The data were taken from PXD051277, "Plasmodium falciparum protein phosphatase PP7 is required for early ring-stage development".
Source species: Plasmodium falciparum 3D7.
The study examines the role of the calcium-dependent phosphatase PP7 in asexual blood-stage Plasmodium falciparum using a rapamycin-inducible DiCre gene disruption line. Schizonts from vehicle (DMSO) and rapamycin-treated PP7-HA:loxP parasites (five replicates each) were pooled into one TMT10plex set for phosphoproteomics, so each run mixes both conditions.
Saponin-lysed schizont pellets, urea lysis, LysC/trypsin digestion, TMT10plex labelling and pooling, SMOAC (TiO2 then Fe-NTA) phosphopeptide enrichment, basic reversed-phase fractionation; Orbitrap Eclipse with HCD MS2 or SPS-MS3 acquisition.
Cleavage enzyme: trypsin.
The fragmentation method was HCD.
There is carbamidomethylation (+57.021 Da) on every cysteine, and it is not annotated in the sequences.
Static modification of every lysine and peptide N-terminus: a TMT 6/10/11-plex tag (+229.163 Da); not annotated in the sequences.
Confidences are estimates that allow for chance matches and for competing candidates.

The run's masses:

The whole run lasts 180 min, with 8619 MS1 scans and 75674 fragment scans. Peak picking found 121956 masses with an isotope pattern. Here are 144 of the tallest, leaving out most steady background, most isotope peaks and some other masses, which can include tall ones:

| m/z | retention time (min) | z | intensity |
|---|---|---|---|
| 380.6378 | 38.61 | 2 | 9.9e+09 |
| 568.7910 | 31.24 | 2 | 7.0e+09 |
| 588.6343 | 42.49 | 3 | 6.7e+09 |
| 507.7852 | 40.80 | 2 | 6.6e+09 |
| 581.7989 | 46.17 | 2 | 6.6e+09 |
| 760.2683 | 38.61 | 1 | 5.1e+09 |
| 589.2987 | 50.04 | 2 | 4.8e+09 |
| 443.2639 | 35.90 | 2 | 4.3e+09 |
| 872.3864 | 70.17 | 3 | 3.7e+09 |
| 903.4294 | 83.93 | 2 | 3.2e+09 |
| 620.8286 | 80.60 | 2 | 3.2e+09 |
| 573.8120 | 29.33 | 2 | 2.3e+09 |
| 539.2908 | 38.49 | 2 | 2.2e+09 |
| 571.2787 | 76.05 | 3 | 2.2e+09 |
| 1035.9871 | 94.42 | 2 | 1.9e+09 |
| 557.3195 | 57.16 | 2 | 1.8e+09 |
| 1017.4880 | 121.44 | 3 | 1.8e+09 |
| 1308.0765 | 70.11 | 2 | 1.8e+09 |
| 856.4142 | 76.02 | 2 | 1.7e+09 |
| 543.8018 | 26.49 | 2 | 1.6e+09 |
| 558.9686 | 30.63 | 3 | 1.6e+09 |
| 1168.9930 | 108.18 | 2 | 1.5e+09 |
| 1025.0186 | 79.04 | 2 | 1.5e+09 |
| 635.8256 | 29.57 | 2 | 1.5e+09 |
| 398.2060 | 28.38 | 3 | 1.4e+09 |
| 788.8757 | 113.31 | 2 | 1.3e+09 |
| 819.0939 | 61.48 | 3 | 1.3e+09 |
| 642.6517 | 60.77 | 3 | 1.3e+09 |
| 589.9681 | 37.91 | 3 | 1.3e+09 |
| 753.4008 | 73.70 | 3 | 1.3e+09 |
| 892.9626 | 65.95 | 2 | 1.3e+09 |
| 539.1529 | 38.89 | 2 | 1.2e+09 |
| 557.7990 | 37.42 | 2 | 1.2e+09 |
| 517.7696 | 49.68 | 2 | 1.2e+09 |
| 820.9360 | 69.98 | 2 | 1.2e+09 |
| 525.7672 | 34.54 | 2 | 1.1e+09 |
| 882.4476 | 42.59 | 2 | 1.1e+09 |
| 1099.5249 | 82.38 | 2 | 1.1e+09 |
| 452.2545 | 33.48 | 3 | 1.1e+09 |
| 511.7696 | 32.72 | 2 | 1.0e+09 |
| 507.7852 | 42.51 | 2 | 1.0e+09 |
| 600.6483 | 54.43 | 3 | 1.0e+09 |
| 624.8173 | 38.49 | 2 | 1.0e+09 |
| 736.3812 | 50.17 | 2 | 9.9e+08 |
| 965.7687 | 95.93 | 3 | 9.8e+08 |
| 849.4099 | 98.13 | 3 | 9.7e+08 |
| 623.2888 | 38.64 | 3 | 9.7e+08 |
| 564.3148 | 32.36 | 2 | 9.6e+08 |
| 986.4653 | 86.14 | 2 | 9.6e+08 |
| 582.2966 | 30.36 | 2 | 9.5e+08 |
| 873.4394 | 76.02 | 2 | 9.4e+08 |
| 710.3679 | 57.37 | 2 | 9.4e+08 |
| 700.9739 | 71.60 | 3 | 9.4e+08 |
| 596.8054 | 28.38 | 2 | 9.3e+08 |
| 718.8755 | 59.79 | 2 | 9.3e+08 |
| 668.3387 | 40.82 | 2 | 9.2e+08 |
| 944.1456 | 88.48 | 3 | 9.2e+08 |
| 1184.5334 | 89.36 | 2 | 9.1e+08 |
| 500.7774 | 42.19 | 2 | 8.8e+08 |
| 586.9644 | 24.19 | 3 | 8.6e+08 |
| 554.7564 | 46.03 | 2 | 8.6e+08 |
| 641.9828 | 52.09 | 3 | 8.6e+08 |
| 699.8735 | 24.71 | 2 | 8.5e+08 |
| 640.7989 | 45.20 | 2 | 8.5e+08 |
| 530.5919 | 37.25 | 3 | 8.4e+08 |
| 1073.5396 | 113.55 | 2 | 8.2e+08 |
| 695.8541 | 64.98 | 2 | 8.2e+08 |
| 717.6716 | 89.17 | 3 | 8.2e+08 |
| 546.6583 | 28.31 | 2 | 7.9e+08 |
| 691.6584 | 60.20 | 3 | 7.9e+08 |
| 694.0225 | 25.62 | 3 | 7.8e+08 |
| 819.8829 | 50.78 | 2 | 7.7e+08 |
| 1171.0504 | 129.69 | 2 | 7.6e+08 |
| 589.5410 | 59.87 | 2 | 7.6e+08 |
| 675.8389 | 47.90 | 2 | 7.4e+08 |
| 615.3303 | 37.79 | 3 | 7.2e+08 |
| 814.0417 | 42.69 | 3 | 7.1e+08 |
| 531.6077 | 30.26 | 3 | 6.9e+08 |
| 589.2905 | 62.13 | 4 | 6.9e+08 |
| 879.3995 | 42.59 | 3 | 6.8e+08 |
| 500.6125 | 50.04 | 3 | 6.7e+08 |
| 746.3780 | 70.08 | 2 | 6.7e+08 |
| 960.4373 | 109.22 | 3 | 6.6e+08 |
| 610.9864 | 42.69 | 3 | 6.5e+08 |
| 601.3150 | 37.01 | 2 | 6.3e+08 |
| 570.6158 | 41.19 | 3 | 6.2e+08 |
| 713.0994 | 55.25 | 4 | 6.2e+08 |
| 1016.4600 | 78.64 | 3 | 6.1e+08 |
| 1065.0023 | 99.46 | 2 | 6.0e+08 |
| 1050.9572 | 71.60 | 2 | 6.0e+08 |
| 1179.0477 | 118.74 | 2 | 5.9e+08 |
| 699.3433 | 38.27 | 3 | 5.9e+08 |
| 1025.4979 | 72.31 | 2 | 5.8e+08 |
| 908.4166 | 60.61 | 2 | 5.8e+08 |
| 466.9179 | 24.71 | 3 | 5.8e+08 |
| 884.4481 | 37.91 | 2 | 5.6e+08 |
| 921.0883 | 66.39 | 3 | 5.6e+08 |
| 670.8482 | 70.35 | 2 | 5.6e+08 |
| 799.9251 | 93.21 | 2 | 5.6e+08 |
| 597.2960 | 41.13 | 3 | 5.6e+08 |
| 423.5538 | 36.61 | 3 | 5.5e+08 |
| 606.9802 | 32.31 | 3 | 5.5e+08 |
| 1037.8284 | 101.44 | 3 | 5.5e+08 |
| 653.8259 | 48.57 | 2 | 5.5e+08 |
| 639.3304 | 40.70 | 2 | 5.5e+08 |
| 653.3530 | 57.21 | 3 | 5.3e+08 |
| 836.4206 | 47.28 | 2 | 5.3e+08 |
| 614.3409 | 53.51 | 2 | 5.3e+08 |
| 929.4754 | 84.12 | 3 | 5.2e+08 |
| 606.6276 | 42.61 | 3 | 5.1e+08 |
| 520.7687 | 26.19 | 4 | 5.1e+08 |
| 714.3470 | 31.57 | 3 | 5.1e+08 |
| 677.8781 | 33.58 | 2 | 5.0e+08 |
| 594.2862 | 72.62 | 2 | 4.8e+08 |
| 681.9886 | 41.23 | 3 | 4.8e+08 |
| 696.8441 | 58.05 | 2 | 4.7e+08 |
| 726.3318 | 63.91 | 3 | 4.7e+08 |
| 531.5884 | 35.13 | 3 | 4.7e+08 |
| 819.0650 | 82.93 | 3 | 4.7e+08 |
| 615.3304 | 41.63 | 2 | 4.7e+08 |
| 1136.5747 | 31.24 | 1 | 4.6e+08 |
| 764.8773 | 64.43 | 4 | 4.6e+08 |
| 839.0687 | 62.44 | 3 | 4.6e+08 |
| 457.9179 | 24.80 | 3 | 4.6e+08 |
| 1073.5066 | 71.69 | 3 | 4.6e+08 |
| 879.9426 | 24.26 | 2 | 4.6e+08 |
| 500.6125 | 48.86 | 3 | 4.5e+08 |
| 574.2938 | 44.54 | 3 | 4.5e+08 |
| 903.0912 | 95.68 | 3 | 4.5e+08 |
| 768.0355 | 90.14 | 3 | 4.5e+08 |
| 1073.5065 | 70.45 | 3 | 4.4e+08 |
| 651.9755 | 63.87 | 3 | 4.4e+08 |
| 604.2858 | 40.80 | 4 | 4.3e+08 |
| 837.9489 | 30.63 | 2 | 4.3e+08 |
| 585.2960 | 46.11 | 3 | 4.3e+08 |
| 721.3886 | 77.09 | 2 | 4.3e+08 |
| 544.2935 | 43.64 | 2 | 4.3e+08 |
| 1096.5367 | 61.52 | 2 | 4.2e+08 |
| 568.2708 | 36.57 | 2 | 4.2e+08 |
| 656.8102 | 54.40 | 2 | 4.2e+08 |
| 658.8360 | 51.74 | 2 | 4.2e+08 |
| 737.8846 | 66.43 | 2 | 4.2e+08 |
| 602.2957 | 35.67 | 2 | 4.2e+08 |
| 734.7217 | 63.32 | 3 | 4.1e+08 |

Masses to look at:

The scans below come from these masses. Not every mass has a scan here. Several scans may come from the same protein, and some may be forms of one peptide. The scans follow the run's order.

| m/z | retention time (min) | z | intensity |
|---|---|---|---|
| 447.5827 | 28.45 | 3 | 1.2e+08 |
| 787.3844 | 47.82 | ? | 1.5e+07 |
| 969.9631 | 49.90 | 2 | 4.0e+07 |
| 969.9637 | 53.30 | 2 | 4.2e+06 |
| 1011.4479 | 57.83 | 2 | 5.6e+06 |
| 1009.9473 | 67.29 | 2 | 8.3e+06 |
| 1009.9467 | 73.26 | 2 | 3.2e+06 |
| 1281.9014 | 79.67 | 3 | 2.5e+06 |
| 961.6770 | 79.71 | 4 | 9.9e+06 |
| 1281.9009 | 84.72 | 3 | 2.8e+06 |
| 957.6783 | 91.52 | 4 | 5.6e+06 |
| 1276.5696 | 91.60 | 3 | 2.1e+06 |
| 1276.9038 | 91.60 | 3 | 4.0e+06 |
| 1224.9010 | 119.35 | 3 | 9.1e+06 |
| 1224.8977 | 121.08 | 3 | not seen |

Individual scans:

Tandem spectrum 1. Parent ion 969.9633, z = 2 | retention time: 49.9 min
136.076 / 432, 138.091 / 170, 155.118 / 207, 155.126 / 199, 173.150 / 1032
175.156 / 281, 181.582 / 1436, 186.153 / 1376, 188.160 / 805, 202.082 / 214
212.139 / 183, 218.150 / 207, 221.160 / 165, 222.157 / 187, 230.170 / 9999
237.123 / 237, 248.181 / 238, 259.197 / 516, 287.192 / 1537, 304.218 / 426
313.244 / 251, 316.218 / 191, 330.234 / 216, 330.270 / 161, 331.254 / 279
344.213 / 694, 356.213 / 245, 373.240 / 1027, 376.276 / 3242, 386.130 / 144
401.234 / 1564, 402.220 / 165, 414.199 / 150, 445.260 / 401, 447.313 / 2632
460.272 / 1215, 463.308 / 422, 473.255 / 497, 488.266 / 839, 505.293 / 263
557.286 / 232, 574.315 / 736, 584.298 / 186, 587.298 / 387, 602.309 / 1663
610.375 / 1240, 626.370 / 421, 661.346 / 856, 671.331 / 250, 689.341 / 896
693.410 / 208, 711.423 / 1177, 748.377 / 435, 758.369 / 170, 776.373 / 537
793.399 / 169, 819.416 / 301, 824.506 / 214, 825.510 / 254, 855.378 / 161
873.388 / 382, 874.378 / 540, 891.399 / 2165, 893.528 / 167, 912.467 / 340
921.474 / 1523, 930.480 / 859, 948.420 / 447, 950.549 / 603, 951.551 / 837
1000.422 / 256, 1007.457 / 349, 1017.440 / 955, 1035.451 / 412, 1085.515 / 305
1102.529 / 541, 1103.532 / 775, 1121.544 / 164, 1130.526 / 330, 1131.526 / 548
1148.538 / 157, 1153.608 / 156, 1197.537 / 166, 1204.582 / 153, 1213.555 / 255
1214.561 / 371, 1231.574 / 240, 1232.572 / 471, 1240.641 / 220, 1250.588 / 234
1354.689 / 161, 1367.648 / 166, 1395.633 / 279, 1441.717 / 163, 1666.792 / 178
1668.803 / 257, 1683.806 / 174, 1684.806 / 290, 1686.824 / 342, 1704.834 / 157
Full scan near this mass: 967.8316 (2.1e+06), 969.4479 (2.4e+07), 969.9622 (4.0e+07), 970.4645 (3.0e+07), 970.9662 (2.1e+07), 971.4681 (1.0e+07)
What it could be:
1. GNSNSSDGS[Phospho]ITYAK 90%
2. GNSNSSDGSIT[Phospho]YAK 5%
Localization is not certain.
From: AP2 domain transcription factor, putative (PF3D7_1107800, Q8IIS4)
Fragment assignments for the leading candidate: y1 at 376.276, y2 at 447.313, y3 at 610.375, y4 at 711.423, y5 at 824.506, y9 at 1250.588, b1 at 287.192, b2 at 401.234, b3 at 488.266, b4 at 602.309, b5 at 689.341, b6 at 776.373, b7 at 891.399, b8 at 948.420, y4-H2O at 693.410, y6-H3PO4 at 893.528, y7-H3PO4 at 950.549, y9-H2O at 1232.572, b4-H2O at 584.298, b5-H2O at 671.331, b6-H2O at 758.369, b7-H2O at 873.388, b7-NH3 at 874.378, b9-H3PO4 at 1017.440, b10-H3PO4 at 1130.526, b11-H3PO4 at 1231.574, a1 at 259.197, a2 at 373.240, a3 at 460.272, a4 at 574.315, a5 at 661.346, a6 at 748.377, internal-NS at 202.082, immonium Y at 136.076, whole tag at 230.170

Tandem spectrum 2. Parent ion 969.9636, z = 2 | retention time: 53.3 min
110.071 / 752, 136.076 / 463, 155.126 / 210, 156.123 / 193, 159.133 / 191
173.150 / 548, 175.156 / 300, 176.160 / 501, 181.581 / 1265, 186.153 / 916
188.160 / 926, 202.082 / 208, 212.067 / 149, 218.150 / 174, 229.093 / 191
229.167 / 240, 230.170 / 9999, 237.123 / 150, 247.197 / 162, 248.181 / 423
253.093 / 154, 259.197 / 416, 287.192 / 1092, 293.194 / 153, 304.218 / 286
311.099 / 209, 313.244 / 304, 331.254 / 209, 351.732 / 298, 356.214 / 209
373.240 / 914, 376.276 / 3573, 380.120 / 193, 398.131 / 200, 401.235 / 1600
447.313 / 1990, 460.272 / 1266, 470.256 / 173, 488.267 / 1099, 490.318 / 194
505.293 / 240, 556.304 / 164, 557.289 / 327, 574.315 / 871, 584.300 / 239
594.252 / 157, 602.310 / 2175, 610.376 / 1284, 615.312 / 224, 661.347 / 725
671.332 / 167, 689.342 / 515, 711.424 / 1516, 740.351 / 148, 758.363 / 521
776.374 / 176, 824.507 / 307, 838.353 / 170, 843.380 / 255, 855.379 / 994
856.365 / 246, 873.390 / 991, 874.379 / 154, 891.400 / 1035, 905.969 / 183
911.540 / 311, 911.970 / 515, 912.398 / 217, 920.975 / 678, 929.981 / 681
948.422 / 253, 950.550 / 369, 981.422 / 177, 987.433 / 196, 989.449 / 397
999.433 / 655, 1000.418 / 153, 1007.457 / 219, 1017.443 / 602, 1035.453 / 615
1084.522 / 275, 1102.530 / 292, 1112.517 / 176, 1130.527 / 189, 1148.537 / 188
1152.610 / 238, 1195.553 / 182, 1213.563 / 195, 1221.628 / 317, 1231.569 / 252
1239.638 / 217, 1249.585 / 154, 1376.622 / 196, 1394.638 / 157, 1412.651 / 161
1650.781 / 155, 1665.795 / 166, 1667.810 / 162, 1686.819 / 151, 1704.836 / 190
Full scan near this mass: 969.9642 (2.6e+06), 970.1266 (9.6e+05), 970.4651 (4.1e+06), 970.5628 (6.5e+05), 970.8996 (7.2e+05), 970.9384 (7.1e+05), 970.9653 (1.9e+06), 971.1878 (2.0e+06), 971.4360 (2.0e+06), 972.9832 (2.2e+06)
Same precursor as scan 1, but 3 min later. Recurring here: scan 1's b6, b7, b8, y1, y2, y3, y4 and y5.
What it could be:
1. GNSNSSDGS[Phospho]ITYAK 95%
From: AP2 domain transcription factor, putative (PF3D7_1107800, Q8IIS4)
Fragment assignments: y1 at 376.276, y2 at 447.313, y3 at 610.376, y4 at 711.424, y5 at 824.507, b1 at 287.192, b2 at 401.235, b3 at 488.267, b4 at 602.310, b5 at 689.342, b6 at 776.374, b7 at 891.400, b8 at 948.422, y7-H3PO4 at 950.550, y9-H3PO4 at 1152.610, y10-H3PO4 at 1239.638, b3-H2O at 470.256, b4-H2O at 584.300, b5-H2O at 671.332, b6-H2O at 758.363, b7-H2O at 873.390, b7-NH3 at 874.379, b9-H3PO4 at 1017.443, b10-H3PO4 at 1130.527, b11-H3PO4 at 1231.569, b12-H3PO4 at 1394.638, a1 at 259.197, a2 at 373.240, a3 at 460.272, a4 at 574.315, a5 at 661.347, p-H3PO4++ at 920.975, internal-NS at 202.082, immonium Y at 136.076, whole tag at 230.170

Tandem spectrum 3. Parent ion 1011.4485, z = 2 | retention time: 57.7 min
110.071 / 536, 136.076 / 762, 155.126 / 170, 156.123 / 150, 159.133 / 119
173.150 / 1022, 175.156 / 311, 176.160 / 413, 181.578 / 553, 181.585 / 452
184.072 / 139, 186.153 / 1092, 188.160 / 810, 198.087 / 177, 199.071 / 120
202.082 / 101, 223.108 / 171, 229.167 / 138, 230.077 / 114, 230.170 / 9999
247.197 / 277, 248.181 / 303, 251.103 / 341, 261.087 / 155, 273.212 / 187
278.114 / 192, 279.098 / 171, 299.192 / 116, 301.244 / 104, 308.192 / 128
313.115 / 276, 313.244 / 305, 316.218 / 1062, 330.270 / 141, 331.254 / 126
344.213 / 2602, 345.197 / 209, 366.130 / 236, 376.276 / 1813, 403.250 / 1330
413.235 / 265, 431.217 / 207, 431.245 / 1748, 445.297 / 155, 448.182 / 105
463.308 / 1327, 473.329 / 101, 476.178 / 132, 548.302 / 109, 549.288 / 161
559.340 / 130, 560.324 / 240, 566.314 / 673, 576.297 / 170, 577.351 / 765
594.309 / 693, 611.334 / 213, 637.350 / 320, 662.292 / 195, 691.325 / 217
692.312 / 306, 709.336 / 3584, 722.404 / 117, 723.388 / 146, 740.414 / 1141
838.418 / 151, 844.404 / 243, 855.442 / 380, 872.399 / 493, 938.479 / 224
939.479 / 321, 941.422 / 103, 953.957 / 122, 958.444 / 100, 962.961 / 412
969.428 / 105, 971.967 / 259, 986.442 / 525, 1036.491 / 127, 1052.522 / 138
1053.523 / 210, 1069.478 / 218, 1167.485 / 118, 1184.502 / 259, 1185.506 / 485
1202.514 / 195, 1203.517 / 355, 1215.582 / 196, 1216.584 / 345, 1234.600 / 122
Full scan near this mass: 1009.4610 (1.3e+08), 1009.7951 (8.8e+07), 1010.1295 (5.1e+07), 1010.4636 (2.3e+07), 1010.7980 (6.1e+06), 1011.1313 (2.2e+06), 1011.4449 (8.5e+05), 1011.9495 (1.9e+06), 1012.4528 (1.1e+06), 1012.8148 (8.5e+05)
What it could be:
1. NSYDYNT[Phospho]DYNSK 99%
From: AP2 domain transcription factor, putative (PF3D7_1107800, Q8IIS4)
Fragment assignments: y1 at 376.276, y2 at 463.308, y3 at 577.351, y4 at 740.414, y5 at 855.442, b1 at 344.213, b2 at 431.245, b3 at 594.309, b4 at 709.336, b5 at 872.399, b6 at 986.442, y2-H2O at 445.297, y3-H2O at 559.340, y3-NH3 at 560.324, y4-H2O at 722.404, y4-NH3 at 723.388, y5-NH3 at 838.418, y6-H3PO4 at 938.479, y7-H3PO4 at 1052.522, y8-H3PO4 at 1215.582, b2-H2O at 413.235, b3-H2O at 576.297, b4-H2O at 691.325, b4-NH3 at 692.312, b7-H3PO4 at 1069.478, b8-H3PO4 at 1184.502, a1 at 316.218, a2 at 403.250, a3 at 566.314, a5 at 844.404, a6 at 958.444, internal-NS-H2O at 184.072, internal-NS at 202.082, internal-SY-CO at 223.108, internal-SY at 251.103, internal-YN at 278.114, internal-YD at 279.098, internal-SYD at 366.130, immonium Y at 136.076, whole tag at 230.170

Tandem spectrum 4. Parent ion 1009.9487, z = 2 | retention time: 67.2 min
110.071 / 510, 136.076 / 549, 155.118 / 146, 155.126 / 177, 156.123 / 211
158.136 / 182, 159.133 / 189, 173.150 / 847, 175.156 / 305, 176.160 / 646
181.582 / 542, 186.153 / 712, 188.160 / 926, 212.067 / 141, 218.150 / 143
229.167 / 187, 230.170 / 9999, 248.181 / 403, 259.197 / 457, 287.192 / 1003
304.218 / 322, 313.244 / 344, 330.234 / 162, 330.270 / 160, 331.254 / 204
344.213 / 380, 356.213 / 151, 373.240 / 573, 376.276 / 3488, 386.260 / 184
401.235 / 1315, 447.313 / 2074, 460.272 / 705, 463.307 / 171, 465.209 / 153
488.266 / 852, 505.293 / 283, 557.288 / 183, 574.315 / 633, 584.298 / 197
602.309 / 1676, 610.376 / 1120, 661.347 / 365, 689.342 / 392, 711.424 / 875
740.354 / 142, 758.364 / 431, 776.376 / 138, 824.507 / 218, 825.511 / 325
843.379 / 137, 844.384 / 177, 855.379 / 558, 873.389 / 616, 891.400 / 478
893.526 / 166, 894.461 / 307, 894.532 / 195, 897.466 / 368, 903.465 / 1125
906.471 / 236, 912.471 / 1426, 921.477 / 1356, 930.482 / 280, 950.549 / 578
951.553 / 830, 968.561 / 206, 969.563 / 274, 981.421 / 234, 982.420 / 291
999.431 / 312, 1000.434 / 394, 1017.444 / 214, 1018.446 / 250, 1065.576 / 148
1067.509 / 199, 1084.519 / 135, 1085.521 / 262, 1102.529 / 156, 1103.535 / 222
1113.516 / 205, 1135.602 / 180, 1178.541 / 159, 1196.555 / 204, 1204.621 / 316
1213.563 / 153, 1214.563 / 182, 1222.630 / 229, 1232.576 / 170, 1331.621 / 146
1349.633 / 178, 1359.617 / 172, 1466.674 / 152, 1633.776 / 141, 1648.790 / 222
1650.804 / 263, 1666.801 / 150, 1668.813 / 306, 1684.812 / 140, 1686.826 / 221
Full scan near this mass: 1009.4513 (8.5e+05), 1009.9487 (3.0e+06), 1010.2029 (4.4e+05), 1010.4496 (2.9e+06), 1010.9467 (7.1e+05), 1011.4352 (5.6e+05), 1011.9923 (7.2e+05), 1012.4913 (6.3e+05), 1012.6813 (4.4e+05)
Compared with scan 2, the neutral mass is about 79.97 Da heavier. Shared peaks include scan 2's b3, b4, b5, y1, y2, y3, y4 and y5.
What it could be:
1. GNSNSS[Phospho]DGS[Phospho]ITYAK 98%
From: AP2 domain transcription factor, putative (PF3D7_1107800, Q8IIS4)
Fragment assignments: y1 at 376.276, y2 at 447.313, y3 at 610.376, y4 at 711.424, y5 at 824.507, b1 at 287.192, b2 at 401.235, b3 at 488.266, b4 at 602.309, b5 at 689.342, y6-H3PO4 at 893.526, y7-H3PO4 at 950.549, y8-H3PO4 at 1065.576, y9-H3PO4 at 1232.576, b4-H2O at 584.298, b6-H3PO4 at 758.364, b7-H3PO4 at 873.389, a1 at 259.197, a2 at 373.240, a3 at 460.272, a4 at 574.315, a5 at 661.347, immonium Y at 136.076, whole tag at 230.170

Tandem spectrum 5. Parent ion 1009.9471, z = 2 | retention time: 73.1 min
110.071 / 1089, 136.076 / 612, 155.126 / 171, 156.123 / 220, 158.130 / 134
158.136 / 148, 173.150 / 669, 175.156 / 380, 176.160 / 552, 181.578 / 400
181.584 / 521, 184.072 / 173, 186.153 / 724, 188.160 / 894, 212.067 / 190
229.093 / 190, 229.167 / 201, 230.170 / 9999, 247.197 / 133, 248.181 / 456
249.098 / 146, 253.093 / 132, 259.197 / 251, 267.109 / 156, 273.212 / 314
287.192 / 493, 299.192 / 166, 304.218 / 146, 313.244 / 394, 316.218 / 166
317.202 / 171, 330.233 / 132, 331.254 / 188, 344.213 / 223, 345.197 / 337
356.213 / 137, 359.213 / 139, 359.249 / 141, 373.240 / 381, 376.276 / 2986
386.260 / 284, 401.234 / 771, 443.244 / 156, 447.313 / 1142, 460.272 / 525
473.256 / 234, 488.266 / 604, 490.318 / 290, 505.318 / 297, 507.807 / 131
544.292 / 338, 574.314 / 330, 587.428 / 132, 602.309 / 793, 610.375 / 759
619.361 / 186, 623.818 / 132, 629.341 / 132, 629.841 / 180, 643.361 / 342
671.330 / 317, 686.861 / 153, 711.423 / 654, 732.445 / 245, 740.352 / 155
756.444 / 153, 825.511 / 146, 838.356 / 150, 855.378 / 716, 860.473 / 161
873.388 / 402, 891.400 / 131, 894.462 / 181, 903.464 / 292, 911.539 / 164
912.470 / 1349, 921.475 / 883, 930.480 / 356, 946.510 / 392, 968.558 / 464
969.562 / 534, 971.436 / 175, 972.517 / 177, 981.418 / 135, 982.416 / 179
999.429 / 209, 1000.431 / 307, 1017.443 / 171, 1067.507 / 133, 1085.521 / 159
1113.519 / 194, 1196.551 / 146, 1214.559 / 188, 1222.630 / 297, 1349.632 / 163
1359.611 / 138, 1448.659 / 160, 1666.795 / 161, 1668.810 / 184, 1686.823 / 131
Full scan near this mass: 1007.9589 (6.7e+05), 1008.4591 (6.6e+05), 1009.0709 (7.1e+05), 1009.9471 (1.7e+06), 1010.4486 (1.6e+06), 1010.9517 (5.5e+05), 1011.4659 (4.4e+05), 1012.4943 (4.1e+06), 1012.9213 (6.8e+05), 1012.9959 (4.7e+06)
Same precursor as scan 4, but 6 min later. A modification may sit on another residue here, which would move the fragments between the two sites. Shared peaks include that scan's b1, b2, b3, b4, y1, y2, y3 and y4.
What it could be:
1. GNSNS[Phospho]S[Phospho]DGSITYAK 90%
From: AP2 domain transcription factor, putative (PF3D7_1107800, Q8IIS4)
Fragment assignments: y1 at 376.276, y2 at 447.313, y3 at 610.375, y4 at 711.423, y6 at 911.539, y7 at 968.558, b1 at 287.192, b2 at 401.234, b3 at 488.266, b4 at 602.309, y1-NH3 at 359.249, b5-H3PO4 at 671.330, a1 at 259.197, a2 at 373.240, a3 at 460.272, a4 at 574.314, immonium Y at 136.076, whole tag at 230.170, y7 13C at 969.562

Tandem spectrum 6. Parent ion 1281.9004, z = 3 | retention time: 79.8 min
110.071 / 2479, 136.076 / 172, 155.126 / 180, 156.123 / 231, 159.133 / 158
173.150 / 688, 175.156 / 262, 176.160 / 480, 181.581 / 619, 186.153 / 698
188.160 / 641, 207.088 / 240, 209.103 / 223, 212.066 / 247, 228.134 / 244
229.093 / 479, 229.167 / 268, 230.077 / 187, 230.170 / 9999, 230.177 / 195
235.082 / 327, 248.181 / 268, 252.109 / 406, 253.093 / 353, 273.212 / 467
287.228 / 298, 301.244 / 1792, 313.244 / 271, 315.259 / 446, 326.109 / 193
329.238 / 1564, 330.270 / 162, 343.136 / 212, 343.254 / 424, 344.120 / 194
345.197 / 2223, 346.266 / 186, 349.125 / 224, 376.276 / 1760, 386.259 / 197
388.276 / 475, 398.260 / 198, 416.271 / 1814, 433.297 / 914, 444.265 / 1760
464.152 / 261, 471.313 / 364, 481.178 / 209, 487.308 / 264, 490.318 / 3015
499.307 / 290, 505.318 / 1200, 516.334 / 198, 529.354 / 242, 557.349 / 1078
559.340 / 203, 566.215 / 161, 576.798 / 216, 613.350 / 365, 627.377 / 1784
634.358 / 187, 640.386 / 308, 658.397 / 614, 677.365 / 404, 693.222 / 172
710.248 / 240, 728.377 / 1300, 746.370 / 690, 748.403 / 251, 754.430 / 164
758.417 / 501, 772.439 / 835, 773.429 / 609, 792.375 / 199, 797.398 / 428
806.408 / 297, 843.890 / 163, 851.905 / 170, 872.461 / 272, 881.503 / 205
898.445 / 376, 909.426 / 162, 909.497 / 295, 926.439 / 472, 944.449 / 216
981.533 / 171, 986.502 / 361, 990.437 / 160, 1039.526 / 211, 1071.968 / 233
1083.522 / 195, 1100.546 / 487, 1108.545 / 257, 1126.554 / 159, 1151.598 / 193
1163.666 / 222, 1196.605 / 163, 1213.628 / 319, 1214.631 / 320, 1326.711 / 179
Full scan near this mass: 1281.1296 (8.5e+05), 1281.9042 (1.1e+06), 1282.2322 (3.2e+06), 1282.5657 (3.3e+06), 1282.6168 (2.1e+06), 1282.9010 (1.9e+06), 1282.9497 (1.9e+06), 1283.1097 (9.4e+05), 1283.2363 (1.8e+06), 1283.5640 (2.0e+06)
What it could be:
1. VSM[Oxidation]NDS[Phospho]ELS[Phospho]LNNHDNNNDVIINNNMHGGK 98%
From: AP2 domain transcription factor, putative (PF3D7_1107800, Q8IIS4)
Fragment assignments: y1 at 376.276, y2 at 433.297, y3 at 490.318, y4 at 627.377, y5 at 758.417, y6 at 872.461, y7 at 986.502, y8 at 1100.546, y9 at 1213.628, y10 at 1326.711, b1 at 329.238, b2 at 416.271, b5 at 792.375, y8-NH3 at 1083.522, y9-NH3 at 1196.605, b2-H2O at 398.260, b3-CH4SO at 499.307, b4-CH4SO at 613.350, b5-CH4SO at 728.377, b7-H3PO4 at 990.437, a1 at 301.244, a2 at 388.276, internal-HGG at 252.109, internal-NNN at 343.136, internal-DNN at 344.120, internal-NNHD at 481.178, immonium H at 110.071, whole tag at 230.170, y9 13C at 1214.631

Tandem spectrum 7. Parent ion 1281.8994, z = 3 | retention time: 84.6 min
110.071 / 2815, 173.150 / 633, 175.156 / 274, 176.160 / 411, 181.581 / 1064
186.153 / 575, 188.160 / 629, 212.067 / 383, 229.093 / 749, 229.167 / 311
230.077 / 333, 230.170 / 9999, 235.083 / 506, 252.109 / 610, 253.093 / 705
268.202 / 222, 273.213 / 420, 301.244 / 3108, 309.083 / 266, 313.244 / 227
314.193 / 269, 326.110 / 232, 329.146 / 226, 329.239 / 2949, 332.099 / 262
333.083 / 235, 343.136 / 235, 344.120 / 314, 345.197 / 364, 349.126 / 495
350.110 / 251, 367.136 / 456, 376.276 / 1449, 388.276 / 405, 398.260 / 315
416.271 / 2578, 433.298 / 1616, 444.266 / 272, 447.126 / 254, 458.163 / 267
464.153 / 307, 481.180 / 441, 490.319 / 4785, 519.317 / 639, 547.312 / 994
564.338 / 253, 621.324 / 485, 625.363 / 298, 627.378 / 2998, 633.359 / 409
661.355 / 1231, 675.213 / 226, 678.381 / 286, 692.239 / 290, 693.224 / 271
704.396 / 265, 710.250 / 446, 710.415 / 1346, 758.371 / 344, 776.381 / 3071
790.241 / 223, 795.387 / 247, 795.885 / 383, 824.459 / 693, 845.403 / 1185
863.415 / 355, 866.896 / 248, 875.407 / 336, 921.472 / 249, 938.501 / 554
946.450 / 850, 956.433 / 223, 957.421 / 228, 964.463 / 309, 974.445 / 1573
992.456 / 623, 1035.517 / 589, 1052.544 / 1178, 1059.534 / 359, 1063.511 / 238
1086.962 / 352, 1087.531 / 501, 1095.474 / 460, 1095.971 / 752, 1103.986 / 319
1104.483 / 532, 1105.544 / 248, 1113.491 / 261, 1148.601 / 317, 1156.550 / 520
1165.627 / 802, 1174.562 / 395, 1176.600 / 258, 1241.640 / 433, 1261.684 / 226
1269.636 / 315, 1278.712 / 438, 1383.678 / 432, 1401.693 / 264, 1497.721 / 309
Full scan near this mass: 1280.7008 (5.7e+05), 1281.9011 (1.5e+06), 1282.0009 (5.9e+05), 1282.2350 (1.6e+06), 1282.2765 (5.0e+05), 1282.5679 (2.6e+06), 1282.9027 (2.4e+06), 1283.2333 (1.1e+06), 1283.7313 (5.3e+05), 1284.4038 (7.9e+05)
The same precursor as scan 6, but 5 min later. A modification may sit on another residue here, which would move the fragments between the two sites. Recurring here: scan 6's b1, b2, y1, y2, y3 and y4.
What it could be:
1. VSMNDS[Phospho]ELS[Phospho]LNNHDNNNDVIINNNM[Oxidation]HGGK 99%
From: AP2 domain transcription factor, putative (PF3D7_1107800, Q8IIS4)
Fragment assignments: y1 at 376.276, y2 at 433.298, y3 at 490.319, y4 at 627.378, y4++ at 314.193, b1 at 329.239, b2 at 416.271, b3 at 547.312, b4 at 661.355, b5 at 776.381, y5-CH4SO at 710.415, y6-CH4SO at 824.459, y7-CH4SO at 938.501, y8-CH4SO at 1052.544, y9-CH4SO at 1165.627, y10-CH4SO at 1278.712, b2-H2O at 398.260, b5-H2O at 758.371, b6-H3PO4 at 845.403, b7-H3PO4 at 974.445, b8-H3PO4 at 1087.531, a1 at 301.244, a2 at 388.276, a3 at 519.317, a4 at 633.359, internal-NN at 229.093, internal-ND at 230.077, internal-NH at 252.109, internal-HD at 253.093, internal-NDV at 329.146, internal-NNN at 343.136, internal-DNN at 344.120, internal-NHD at 367.136, internal-DNNN at 458.163, internal-NNHD at 481.180, immonium H at 110.071, whole tag at 230.170

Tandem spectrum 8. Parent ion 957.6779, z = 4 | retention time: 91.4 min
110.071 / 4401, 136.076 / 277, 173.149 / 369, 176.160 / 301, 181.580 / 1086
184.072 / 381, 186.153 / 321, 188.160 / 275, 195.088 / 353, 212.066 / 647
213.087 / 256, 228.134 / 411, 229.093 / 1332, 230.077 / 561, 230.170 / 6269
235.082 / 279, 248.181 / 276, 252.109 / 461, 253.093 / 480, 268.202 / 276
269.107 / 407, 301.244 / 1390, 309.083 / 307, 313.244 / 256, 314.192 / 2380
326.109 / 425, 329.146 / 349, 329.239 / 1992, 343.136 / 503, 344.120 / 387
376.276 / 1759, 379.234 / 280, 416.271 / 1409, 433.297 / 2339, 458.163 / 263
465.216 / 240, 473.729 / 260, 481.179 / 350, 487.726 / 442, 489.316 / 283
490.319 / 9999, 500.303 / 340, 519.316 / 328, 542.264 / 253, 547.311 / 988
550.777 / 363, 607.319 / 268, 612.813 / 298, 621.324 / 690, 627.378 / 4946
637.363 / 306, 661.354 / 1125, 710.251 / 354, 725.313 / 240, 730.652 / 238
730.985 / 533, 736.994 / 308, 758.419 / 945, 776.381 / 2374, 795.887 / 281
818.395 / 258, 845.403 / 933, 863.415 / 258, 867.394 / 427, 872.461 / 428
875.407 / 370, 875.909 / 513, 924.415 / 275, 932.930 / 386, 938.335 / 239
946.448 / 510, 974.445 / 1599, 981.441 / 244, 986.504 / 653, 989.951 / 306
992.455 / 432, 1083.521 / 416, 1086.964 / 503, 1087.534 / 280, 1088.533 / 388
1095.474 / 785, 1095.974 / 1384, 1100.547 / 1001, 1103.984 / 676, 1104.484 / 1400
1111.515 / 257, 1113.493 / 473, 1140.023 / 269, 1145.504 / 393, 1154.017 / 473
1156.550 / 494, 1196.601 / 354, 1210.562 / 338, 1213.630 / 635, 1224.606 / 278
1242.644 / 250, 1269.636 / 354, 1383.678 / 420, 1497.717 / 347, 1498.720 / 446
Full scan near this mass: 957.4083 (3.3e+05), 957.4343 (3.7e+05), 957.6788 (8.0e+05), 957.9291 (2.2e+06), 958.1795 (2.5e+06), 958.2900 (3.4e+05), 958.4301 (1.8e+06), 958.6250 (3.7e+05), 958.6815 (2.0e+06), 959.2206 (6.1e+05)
Against scan 7, this peptide measures about 15.99 Da lighter. Recurring here: scan 7's b3, b4, b5, y1, y2, y3, y4 and y4++.
What it could be:
1. VSMNDS[Phospho]ELS[Phospho]LNNHDNNNDVIINNNMHGGK 99%
From: AP2 domain transcription factor, putative (PF3D7_1107800, Q8IIS4)
Fragment assignments: y1 at 376.276, y2 at 433.297, y3 at 490.319, y4 at 627.378, y4++ at 314.192, y5 at 758.419, y6 at 872.461, y7 at 986.504, y8 at 1100.547, y8++ at 550.777, y9 at 1213.630, y9++ at 607.319, b1 at 329.239, b2 at 416.271, b3 at 547.311, b4 at 661.354, b5 at 776.381, y8-NH3 at 1083.521, y8-NH3++ at 542.264, y9-NH3 at 1196.601, b6-H3PO4 at 845.403, b7-H3PO4 at 974.445, b8-H3PO4 at 1087.534, a1 at 301.244, a3 at 519.316, internal-HG at 195.088, internal-LN at 228.134, internal-NN at 229.093, internal-ND at 230.077, internal-NH at 252.109, internal-HD at 253.093, internal-MH at 269.107, internal-NDV at 329.146, internal-NNN at 343.136, internal-DNN at 344.120, internal-DNNN at 458.163, internal-NNHD at 481.179, immonium H at 110.071, whole tag at 230.170

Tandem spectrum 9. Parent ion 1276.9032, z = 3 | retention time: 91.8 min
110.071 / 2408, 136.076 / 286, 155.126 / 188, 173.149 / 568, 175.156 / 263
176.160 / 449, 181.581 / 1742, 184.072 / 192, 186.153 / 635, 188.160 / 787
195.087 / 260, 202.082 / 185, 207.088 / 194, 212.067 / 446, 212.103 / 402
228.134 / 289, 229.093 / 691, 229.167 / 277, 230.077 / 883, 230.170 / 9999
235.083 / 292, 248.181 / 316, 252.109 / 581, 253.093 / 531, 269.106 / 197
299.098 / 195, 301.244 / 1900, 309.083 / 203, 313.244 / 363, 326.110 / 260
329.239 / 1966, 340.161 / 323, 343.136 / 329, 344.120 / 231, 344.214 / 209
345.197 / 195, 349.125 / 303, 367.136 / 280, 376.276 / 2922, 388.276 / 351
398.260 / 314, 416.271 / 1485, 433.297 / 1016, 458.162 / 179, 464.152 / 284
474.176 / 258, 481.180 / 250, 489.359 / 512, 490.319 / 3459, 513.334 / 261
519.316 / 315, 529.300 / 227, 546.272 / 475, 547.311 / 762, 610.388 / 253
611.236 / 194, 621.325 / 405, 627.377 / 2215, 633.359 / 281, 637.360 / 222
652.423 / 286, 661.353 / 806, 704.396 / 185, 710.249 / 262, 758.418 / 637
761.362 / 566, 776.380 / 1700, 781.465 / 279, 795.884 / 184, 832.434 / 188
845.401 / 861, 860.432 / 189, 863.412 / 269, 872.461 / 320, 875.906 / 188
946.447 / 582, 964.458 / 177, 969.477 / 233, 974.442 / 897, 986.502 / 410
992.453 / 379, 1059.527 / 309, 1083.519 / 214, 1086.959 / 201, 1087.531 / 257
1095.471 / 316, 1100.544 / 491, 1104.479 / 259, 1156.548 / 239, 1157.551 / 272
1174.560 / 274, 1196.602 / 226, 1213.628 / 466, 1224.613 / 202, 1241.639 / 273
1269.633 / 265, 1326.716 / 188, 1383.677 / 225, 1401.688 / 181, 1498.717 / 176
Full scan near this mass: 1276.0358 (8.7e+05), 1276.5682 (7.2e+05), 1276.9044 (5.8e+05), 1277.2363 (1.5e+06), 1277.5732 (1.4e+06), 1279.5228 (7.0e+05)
What it could be:
1. VSMNDS[Phospho]ELS[Phospho]LNNHDNNNDVIINNNMHGGK selected as M+1 95%
From: AP2 domain transcription factor, putative (PF3D7_1107800, Q8IIS4)
Fragment assignments: y1 at 376.276, y2 at 433.297, y3 at 490.319, y4 at 627.377, y5 at 758.418, y6 at 872.461, y7 at 986.502, y8 at 1100.544, y9 at 1213.628, y10 at 1326.716, b1 at 329.239, b2 at 416.271, b3 at 547.311, b4 at 661.353, b5 at 776.380, y7-NH3 at 969.477, y8-NH3 at 1083.519, y9-NH3 at 1196.602, b2-H2O at 398.260, b3-H2O at 529.300, b6-H3PO4 at 845.401, b7-H3PO4 at 974.442, b8-H3PO4 at 1087.531, a1 at 301.244, a2 at 388.276, a3 at 519.316, a4 at 633.359, internal-HG at 195.087, internal-ND-CO at 202.082, internal-LN at 228.134, internal-NN at 229.093, internal-ND at 230.077, internal-NH at 252.109, internal-HD at 253.093, internal-MH at 269.106, internal-NNN at 343.136, internal-DNN at 344.120, internal-NHD at 367.136, internal-DNNN at 458.162, internal-NNNM at 474.176, internal-NNHD at 481.180, immonium H at 110.071, whole tag at 230.170

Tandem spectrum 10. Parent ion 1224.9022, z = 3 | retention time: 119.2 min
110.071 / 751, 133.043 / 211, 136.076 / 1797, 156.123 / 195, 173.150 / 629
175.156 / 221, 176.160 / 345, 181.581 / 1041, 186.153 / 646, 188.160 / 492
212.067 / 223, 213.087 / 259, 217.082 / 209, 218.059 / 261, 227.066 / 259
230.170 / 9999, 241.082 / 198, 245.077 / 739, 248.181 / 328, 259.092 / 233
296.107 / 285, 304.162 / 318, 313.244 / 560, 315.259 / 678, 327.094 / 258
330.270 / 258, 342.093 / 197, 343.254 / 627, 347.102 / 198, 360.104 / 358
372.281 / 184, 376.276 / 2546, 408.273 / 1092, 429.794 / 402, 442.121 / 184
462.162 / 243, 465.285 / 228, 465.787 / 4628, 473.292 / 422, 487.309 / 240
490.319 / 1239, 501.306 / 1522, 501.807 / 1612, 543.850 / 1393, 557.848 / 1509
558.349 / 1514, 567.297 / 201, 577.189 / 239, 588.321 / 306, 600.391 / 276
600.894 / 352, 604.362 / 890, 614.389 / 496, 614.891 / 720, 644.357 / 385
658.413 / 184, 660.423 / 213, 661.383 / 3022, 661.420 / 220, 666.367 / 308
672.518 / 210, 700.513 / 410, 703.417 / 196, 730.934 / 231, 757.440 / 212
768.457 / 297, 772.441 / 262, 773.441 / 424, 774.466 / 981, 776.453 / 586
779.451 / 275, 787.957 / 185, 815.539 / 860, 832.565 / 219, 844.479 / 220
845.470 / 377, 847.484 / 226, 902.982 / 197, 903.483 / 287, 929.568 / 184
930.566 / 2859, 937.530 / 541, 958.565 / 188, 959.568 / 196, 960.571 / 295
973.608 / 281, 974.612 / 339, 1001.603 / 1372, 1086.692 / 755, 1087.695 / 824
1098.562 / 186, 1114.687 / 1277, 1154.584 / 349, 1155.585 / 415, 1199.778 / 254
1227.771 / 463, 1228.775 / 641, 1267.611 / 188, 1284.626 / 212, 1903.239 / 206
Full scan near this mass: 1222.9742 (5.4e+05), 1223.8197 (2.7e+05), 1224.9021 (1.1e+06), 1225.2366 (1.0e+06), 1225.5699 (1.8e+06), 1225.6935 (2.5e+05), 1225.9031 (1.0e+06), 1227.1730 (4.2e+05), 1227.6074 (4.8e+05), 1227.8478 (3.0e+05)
What it could be:
1. LKDDALLY[Phospho]SNDDEDEDEGCYLGNNK 50%
2. LKDDALLYS[Phospho]NDDEDEDEGCYLGNNK 45%
Localization is not certain.
From: AP2 domain transcription factor, putative (PF3D7_1107800, Q8IIS4)
Fragment assignments for the leading candidate: y1 at 376.276, y2 at 490.319, y3 at 604.362, y4 at 661.383, y5 at 774.466, y6 at 937.530, y8 at 1154.584, b1 at 343.254, b2 at 700.513, b3 at 815.539, b3++ at 408.273, b4 at 930.566, b4++ at 465.787, b5 at 1001.603, b5++ at 501.306, b6 at 1114.687, b6++ at 557.848, b7 at 1227.771, b7++ at 614.389, y2-NH3 at 473.292, y4-NH3 at 644.357, y5-NH3 at 757.440, a1 at 315.259, a2 at 672.518, a5 at 973.608, a6 at 1086.692, a7 at 1199.778, internal-DE-CO at 217.082, internal-GC at 218.059, internal-DE-H2O at 227.066, internal-DE at 245.077, internal-DDE-H2O at 342.093, internal-EGC at 347.102, internal-DDE at 360.104, internal-KDD at 588.321, immonium C(cam) at 133.043, immonium Y at 136.076, whole tag at 230.170, b5++ 13C at 501.807, b6++ 13C at 558.349, b7++ 13C at 614.891, a5 13C at 974.612, a6 13C at 1087.695, y8 13C at 1155.585, b7 13C at 1228.775

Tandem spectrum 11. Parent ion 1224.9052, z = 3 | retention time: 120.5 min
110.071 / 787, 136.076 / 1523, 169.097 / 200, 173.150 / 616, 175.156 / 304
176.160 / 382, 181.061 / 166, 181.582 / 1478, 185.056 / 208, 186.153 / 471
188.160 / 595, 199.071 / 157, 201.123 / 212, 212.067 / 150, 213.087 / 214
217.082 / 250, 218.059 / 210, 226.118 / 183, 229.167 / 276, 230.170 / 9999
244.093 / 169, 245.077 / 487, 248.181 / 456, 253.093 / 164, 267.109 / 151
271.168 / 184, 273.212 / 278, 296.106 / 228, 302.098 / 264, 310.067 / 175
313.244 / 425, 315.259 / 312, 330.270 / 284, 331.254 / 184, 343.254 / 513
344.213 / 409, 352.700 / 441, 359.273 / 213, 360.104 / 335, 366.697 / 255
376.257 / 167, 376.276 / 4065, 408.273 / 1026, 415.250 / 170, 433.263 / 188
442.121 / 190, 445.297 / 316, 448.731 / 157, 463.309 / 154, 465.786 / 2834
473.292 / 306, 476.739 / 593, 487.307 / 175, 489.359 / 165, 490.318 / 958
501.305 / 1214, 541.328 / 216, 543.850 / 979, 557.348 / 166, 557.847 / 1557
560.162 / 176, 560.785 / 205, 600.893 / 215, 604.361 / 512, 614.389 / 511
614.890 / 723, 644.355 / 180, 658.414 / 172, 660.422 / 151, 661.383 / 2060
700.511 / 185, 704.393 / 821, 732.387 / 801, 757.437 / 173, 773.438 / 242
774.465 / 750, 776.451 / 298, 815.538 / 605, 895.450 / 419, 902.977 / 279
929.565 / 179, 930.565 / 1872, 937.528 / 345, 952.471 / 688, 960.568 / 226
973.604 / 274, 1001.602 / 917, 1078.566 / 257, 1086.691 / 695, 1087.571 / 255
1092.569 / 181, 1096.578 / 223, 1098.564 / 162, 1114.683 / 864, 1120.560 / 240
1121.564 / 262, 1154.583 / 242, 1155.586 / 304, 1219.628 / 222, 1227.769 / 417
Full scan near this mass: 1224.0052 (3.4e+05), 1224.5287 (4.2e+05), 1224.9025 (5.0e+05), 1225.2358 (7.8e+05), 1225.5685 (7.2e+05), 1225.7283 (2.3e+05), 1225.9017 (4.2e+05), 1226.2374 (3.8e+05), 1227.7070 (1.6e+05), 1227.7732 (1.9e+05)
What it could be:
1. LKDDALLY[Phospho]SNDDEDEDEGCYLGNNK 55%
2. LKDDALLYS[Phospho]NDDEDEDEGCYLGNNK 45%
Localization is not certain.
From: AP2 domain transcription factor, putative (PF3D7_1107800, Q8IIS4)
Fragment assignments for the leading candidate: y1 at 376.276, y2 at 490.318, y3 at 604.361, y4 at 661.383, y5 at 774.465, y6 at 937.528, y8 at 1154.583, b1 at 343.254, b2 at 700.511, b3 at 815.538, b3++ at 408.273, b4 at 930.565, b4++ at 465.786, b5 at 1001.602, b5++ at 501.305, b6 at 1114.683, b6++ at 557.847, b7 at 1227.769, b7++ at 614.389, y2-NH3 at 473.292, y4-NH3 at 644.355, y5-NH3 at 757.437, a1 at 315.259, a5 at 973.604, a6 at 1086.691, internal-DE-CO at 217.082, internal-GC at 218.059, internal-DE at 245.077, internal-DDA at 302.098, internal-DDE at 360.104, immonium Y at 136.076, whole tag at 230.170, b7++ 13C at 614.890, y8 13C at 1155.586

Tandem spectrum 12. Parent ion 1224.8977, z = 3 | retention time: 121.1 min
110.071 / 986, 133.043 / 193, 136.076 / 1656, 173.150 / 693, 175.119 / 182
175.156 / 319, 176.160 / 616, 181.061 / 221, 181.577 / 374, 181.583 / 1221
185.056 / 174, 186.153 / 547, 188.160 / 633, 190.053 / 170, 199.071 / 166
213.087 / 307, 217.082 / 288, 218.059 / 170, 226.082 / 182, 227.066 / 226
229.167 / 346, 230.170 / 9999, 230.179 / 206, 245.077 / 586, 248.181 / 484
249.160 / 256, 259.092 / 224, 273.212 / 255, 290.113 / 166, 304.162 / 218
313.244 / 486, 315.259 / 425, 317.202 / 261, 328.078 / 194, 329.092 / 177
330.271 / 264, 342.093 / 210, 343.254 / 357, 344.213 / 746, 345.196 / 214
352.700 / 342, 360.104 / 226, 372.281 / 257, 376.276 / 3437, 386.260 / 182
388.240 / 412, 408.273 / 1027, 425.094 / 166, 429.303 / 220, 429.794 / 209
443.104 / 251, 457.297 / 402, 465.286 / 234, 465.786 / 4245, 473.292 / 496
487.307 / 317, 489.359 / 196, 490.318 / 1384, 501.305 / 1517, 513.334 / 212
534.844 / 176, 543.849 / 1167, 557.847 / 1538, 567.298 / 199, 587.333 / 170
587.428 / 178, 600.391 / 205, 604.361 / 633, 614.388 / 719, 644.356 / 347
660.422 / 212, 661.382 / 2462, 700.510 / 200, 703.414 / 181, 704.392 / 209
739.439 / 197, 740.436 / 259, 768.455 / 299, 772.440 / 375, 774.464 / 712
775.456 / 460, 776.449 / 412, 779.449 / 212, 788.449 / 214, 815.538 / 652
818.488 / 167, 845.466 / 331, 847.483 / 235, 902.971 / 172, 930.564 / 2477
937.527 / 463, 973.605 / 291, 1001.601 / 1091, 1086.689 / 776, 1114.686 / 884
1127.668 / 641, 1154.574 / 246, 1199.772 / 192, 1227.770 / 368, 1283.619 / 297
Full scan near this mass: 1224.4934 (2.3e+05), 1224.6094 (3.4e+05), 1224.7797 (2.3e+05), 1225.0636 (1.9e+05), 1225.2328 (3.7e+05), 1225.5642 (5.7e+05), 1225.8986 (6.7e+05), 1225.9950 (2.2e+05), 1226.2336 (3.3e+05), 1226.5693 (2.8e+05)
What it could be:
1. LKDDALLY[Phospho]SNDDEDEDEGCYLGNNK 55%
2. LKDDALLYS[Phospho]NDDEDEDEGCYLGNNK 45%
Localization is not certain.
From: AP2 domain transcription factor, putative (PF3D7_1107800, Q8IIS4)
Fragment assignments for the leading candidate: y1 at 376.276, y2 at 490.318, y3 at 604.361, y4 at 661.382, y5 at 774.464, y6 at 937.527, y8 at 1154.574, y9 at 1283.619, b1 at 343.254, b2 at 700.510, b3 at 815.538, b3++ at 408.273, b4 at 930.564, b4++ at 465.786, b5 at 1001.601, b5++ at 501.305, b6 at 1114.686, b6++ at 557.847, b7 at 1227.770, b7++ at 614.388, y2-NH3 at 473.292, y3-NH3 at 587.333, y4-NH3 at 644.356, a1 at 315.259, a5 at 973.605, a6 at 1086.689, a7 at 1199.772, internal-DE-CO at 217.082, internal-GC at 218.059, internal-DE-H2O at 227.066, internal-DE at 245.077, internal-DDE-H2O at 342.093, internal-DDE at 360.104, immonium C(cam) at 133.043, immonium Y at 136.076, whole tag at 230.170

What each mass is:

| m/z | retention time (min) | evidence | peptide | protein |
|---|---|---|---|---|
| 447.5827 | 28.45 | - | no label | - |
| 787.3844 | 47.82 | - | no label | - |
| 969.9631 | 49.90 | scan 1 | GNSNSSDGS[Phospho]ITYAK (site uncertain) | AP2 domain transcription factor, putative (Q8IIS4) |
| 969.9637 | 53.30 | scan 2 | GNSNSSDGS[Phospho]ITYAK | AP2 domain transcription factor, putative (Q8IIS4) |
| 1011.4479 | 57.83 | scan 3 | NSYDYNT[Phospho]DYNSK | AP2 domain transcription factor, putative (Q8IIS4) |
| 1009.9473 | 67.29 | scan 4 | GNSNSS[Phospho]DGS[Phospho]ITYAK | AP2 domain transcription factor, putative (Q8IIS4) |
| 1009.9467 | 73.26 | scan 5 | GNSNS[Phospho]S[Phospho]DGSITYAK | AP2 domain transcription factor, putative (Q8IIS4) |
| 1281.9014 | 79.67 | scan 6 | VSM[Oxidation]NDS[Phospho]ELS[Phospho]LNNHDNNNDVIINNNMHGGK | AP2 domain transcription factor, putative (Q8IIS4) |
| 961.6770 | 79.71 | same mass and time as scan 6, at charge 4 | VSM[Oxidation]NDS[Phospho]ELS[Phospho]LNNHDNNNDVIINNNMHGGK | AP2 domain transcription factor, putative (Q8IIS4) |
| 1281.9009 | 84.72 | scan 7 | VSMNDS[Phospho]ELS[Phospho]LNNHDNNNDVIINNNM[Oxidation]HGGK | AP2 domain transcription factor, putative (Q8IIS4) |
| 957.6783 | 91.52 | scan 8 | VSMNDS[Phospho]ELS[Phospho]LNNHDNNNDVIINNNMHGGK | AP2 domain transcription factor, putative (Q8IIS4) |
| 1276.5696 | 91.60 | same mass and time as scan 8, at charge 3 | VSMNDS[Phospho]ELS[Phospho]LNNHDNNNDVIINNNMHGGK | AP2 domain transcription factor, putative (Q8IIS4) |
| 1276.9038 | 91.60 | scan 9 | VSMNDS[Phospho]ELS[Phospho]LNNHDNNNDVIINNNMHGGK selected as M+1 | AP2 domain transcription factor, putative (Q8IIS4) |
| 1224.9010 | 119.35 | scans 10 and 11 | LKDDALLY[Phospho]SNDDEDEDEGCYLGNNK (site uncertain) | AP2 domain transcription factor, putative (Q8IIS4) |
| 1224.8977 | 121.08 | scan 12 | LKDDALLY[Phospho]SNDDEDEDEGCYLGNNK (site uncertain) | AP2 domain transcription factor, putative (Q8IIS4) |

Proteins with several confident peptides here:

- Scans 1, 2, 3, 4, 5, 6, 7, 8, 9, 10, 11 and 12: 4 peptides of AP2 domain transcription factor, putative (PF3D7_1107800, Q8IIS4). These scans cover residues 1346-1386, 1599-1612 and 1616-1640 of its 1828 residues.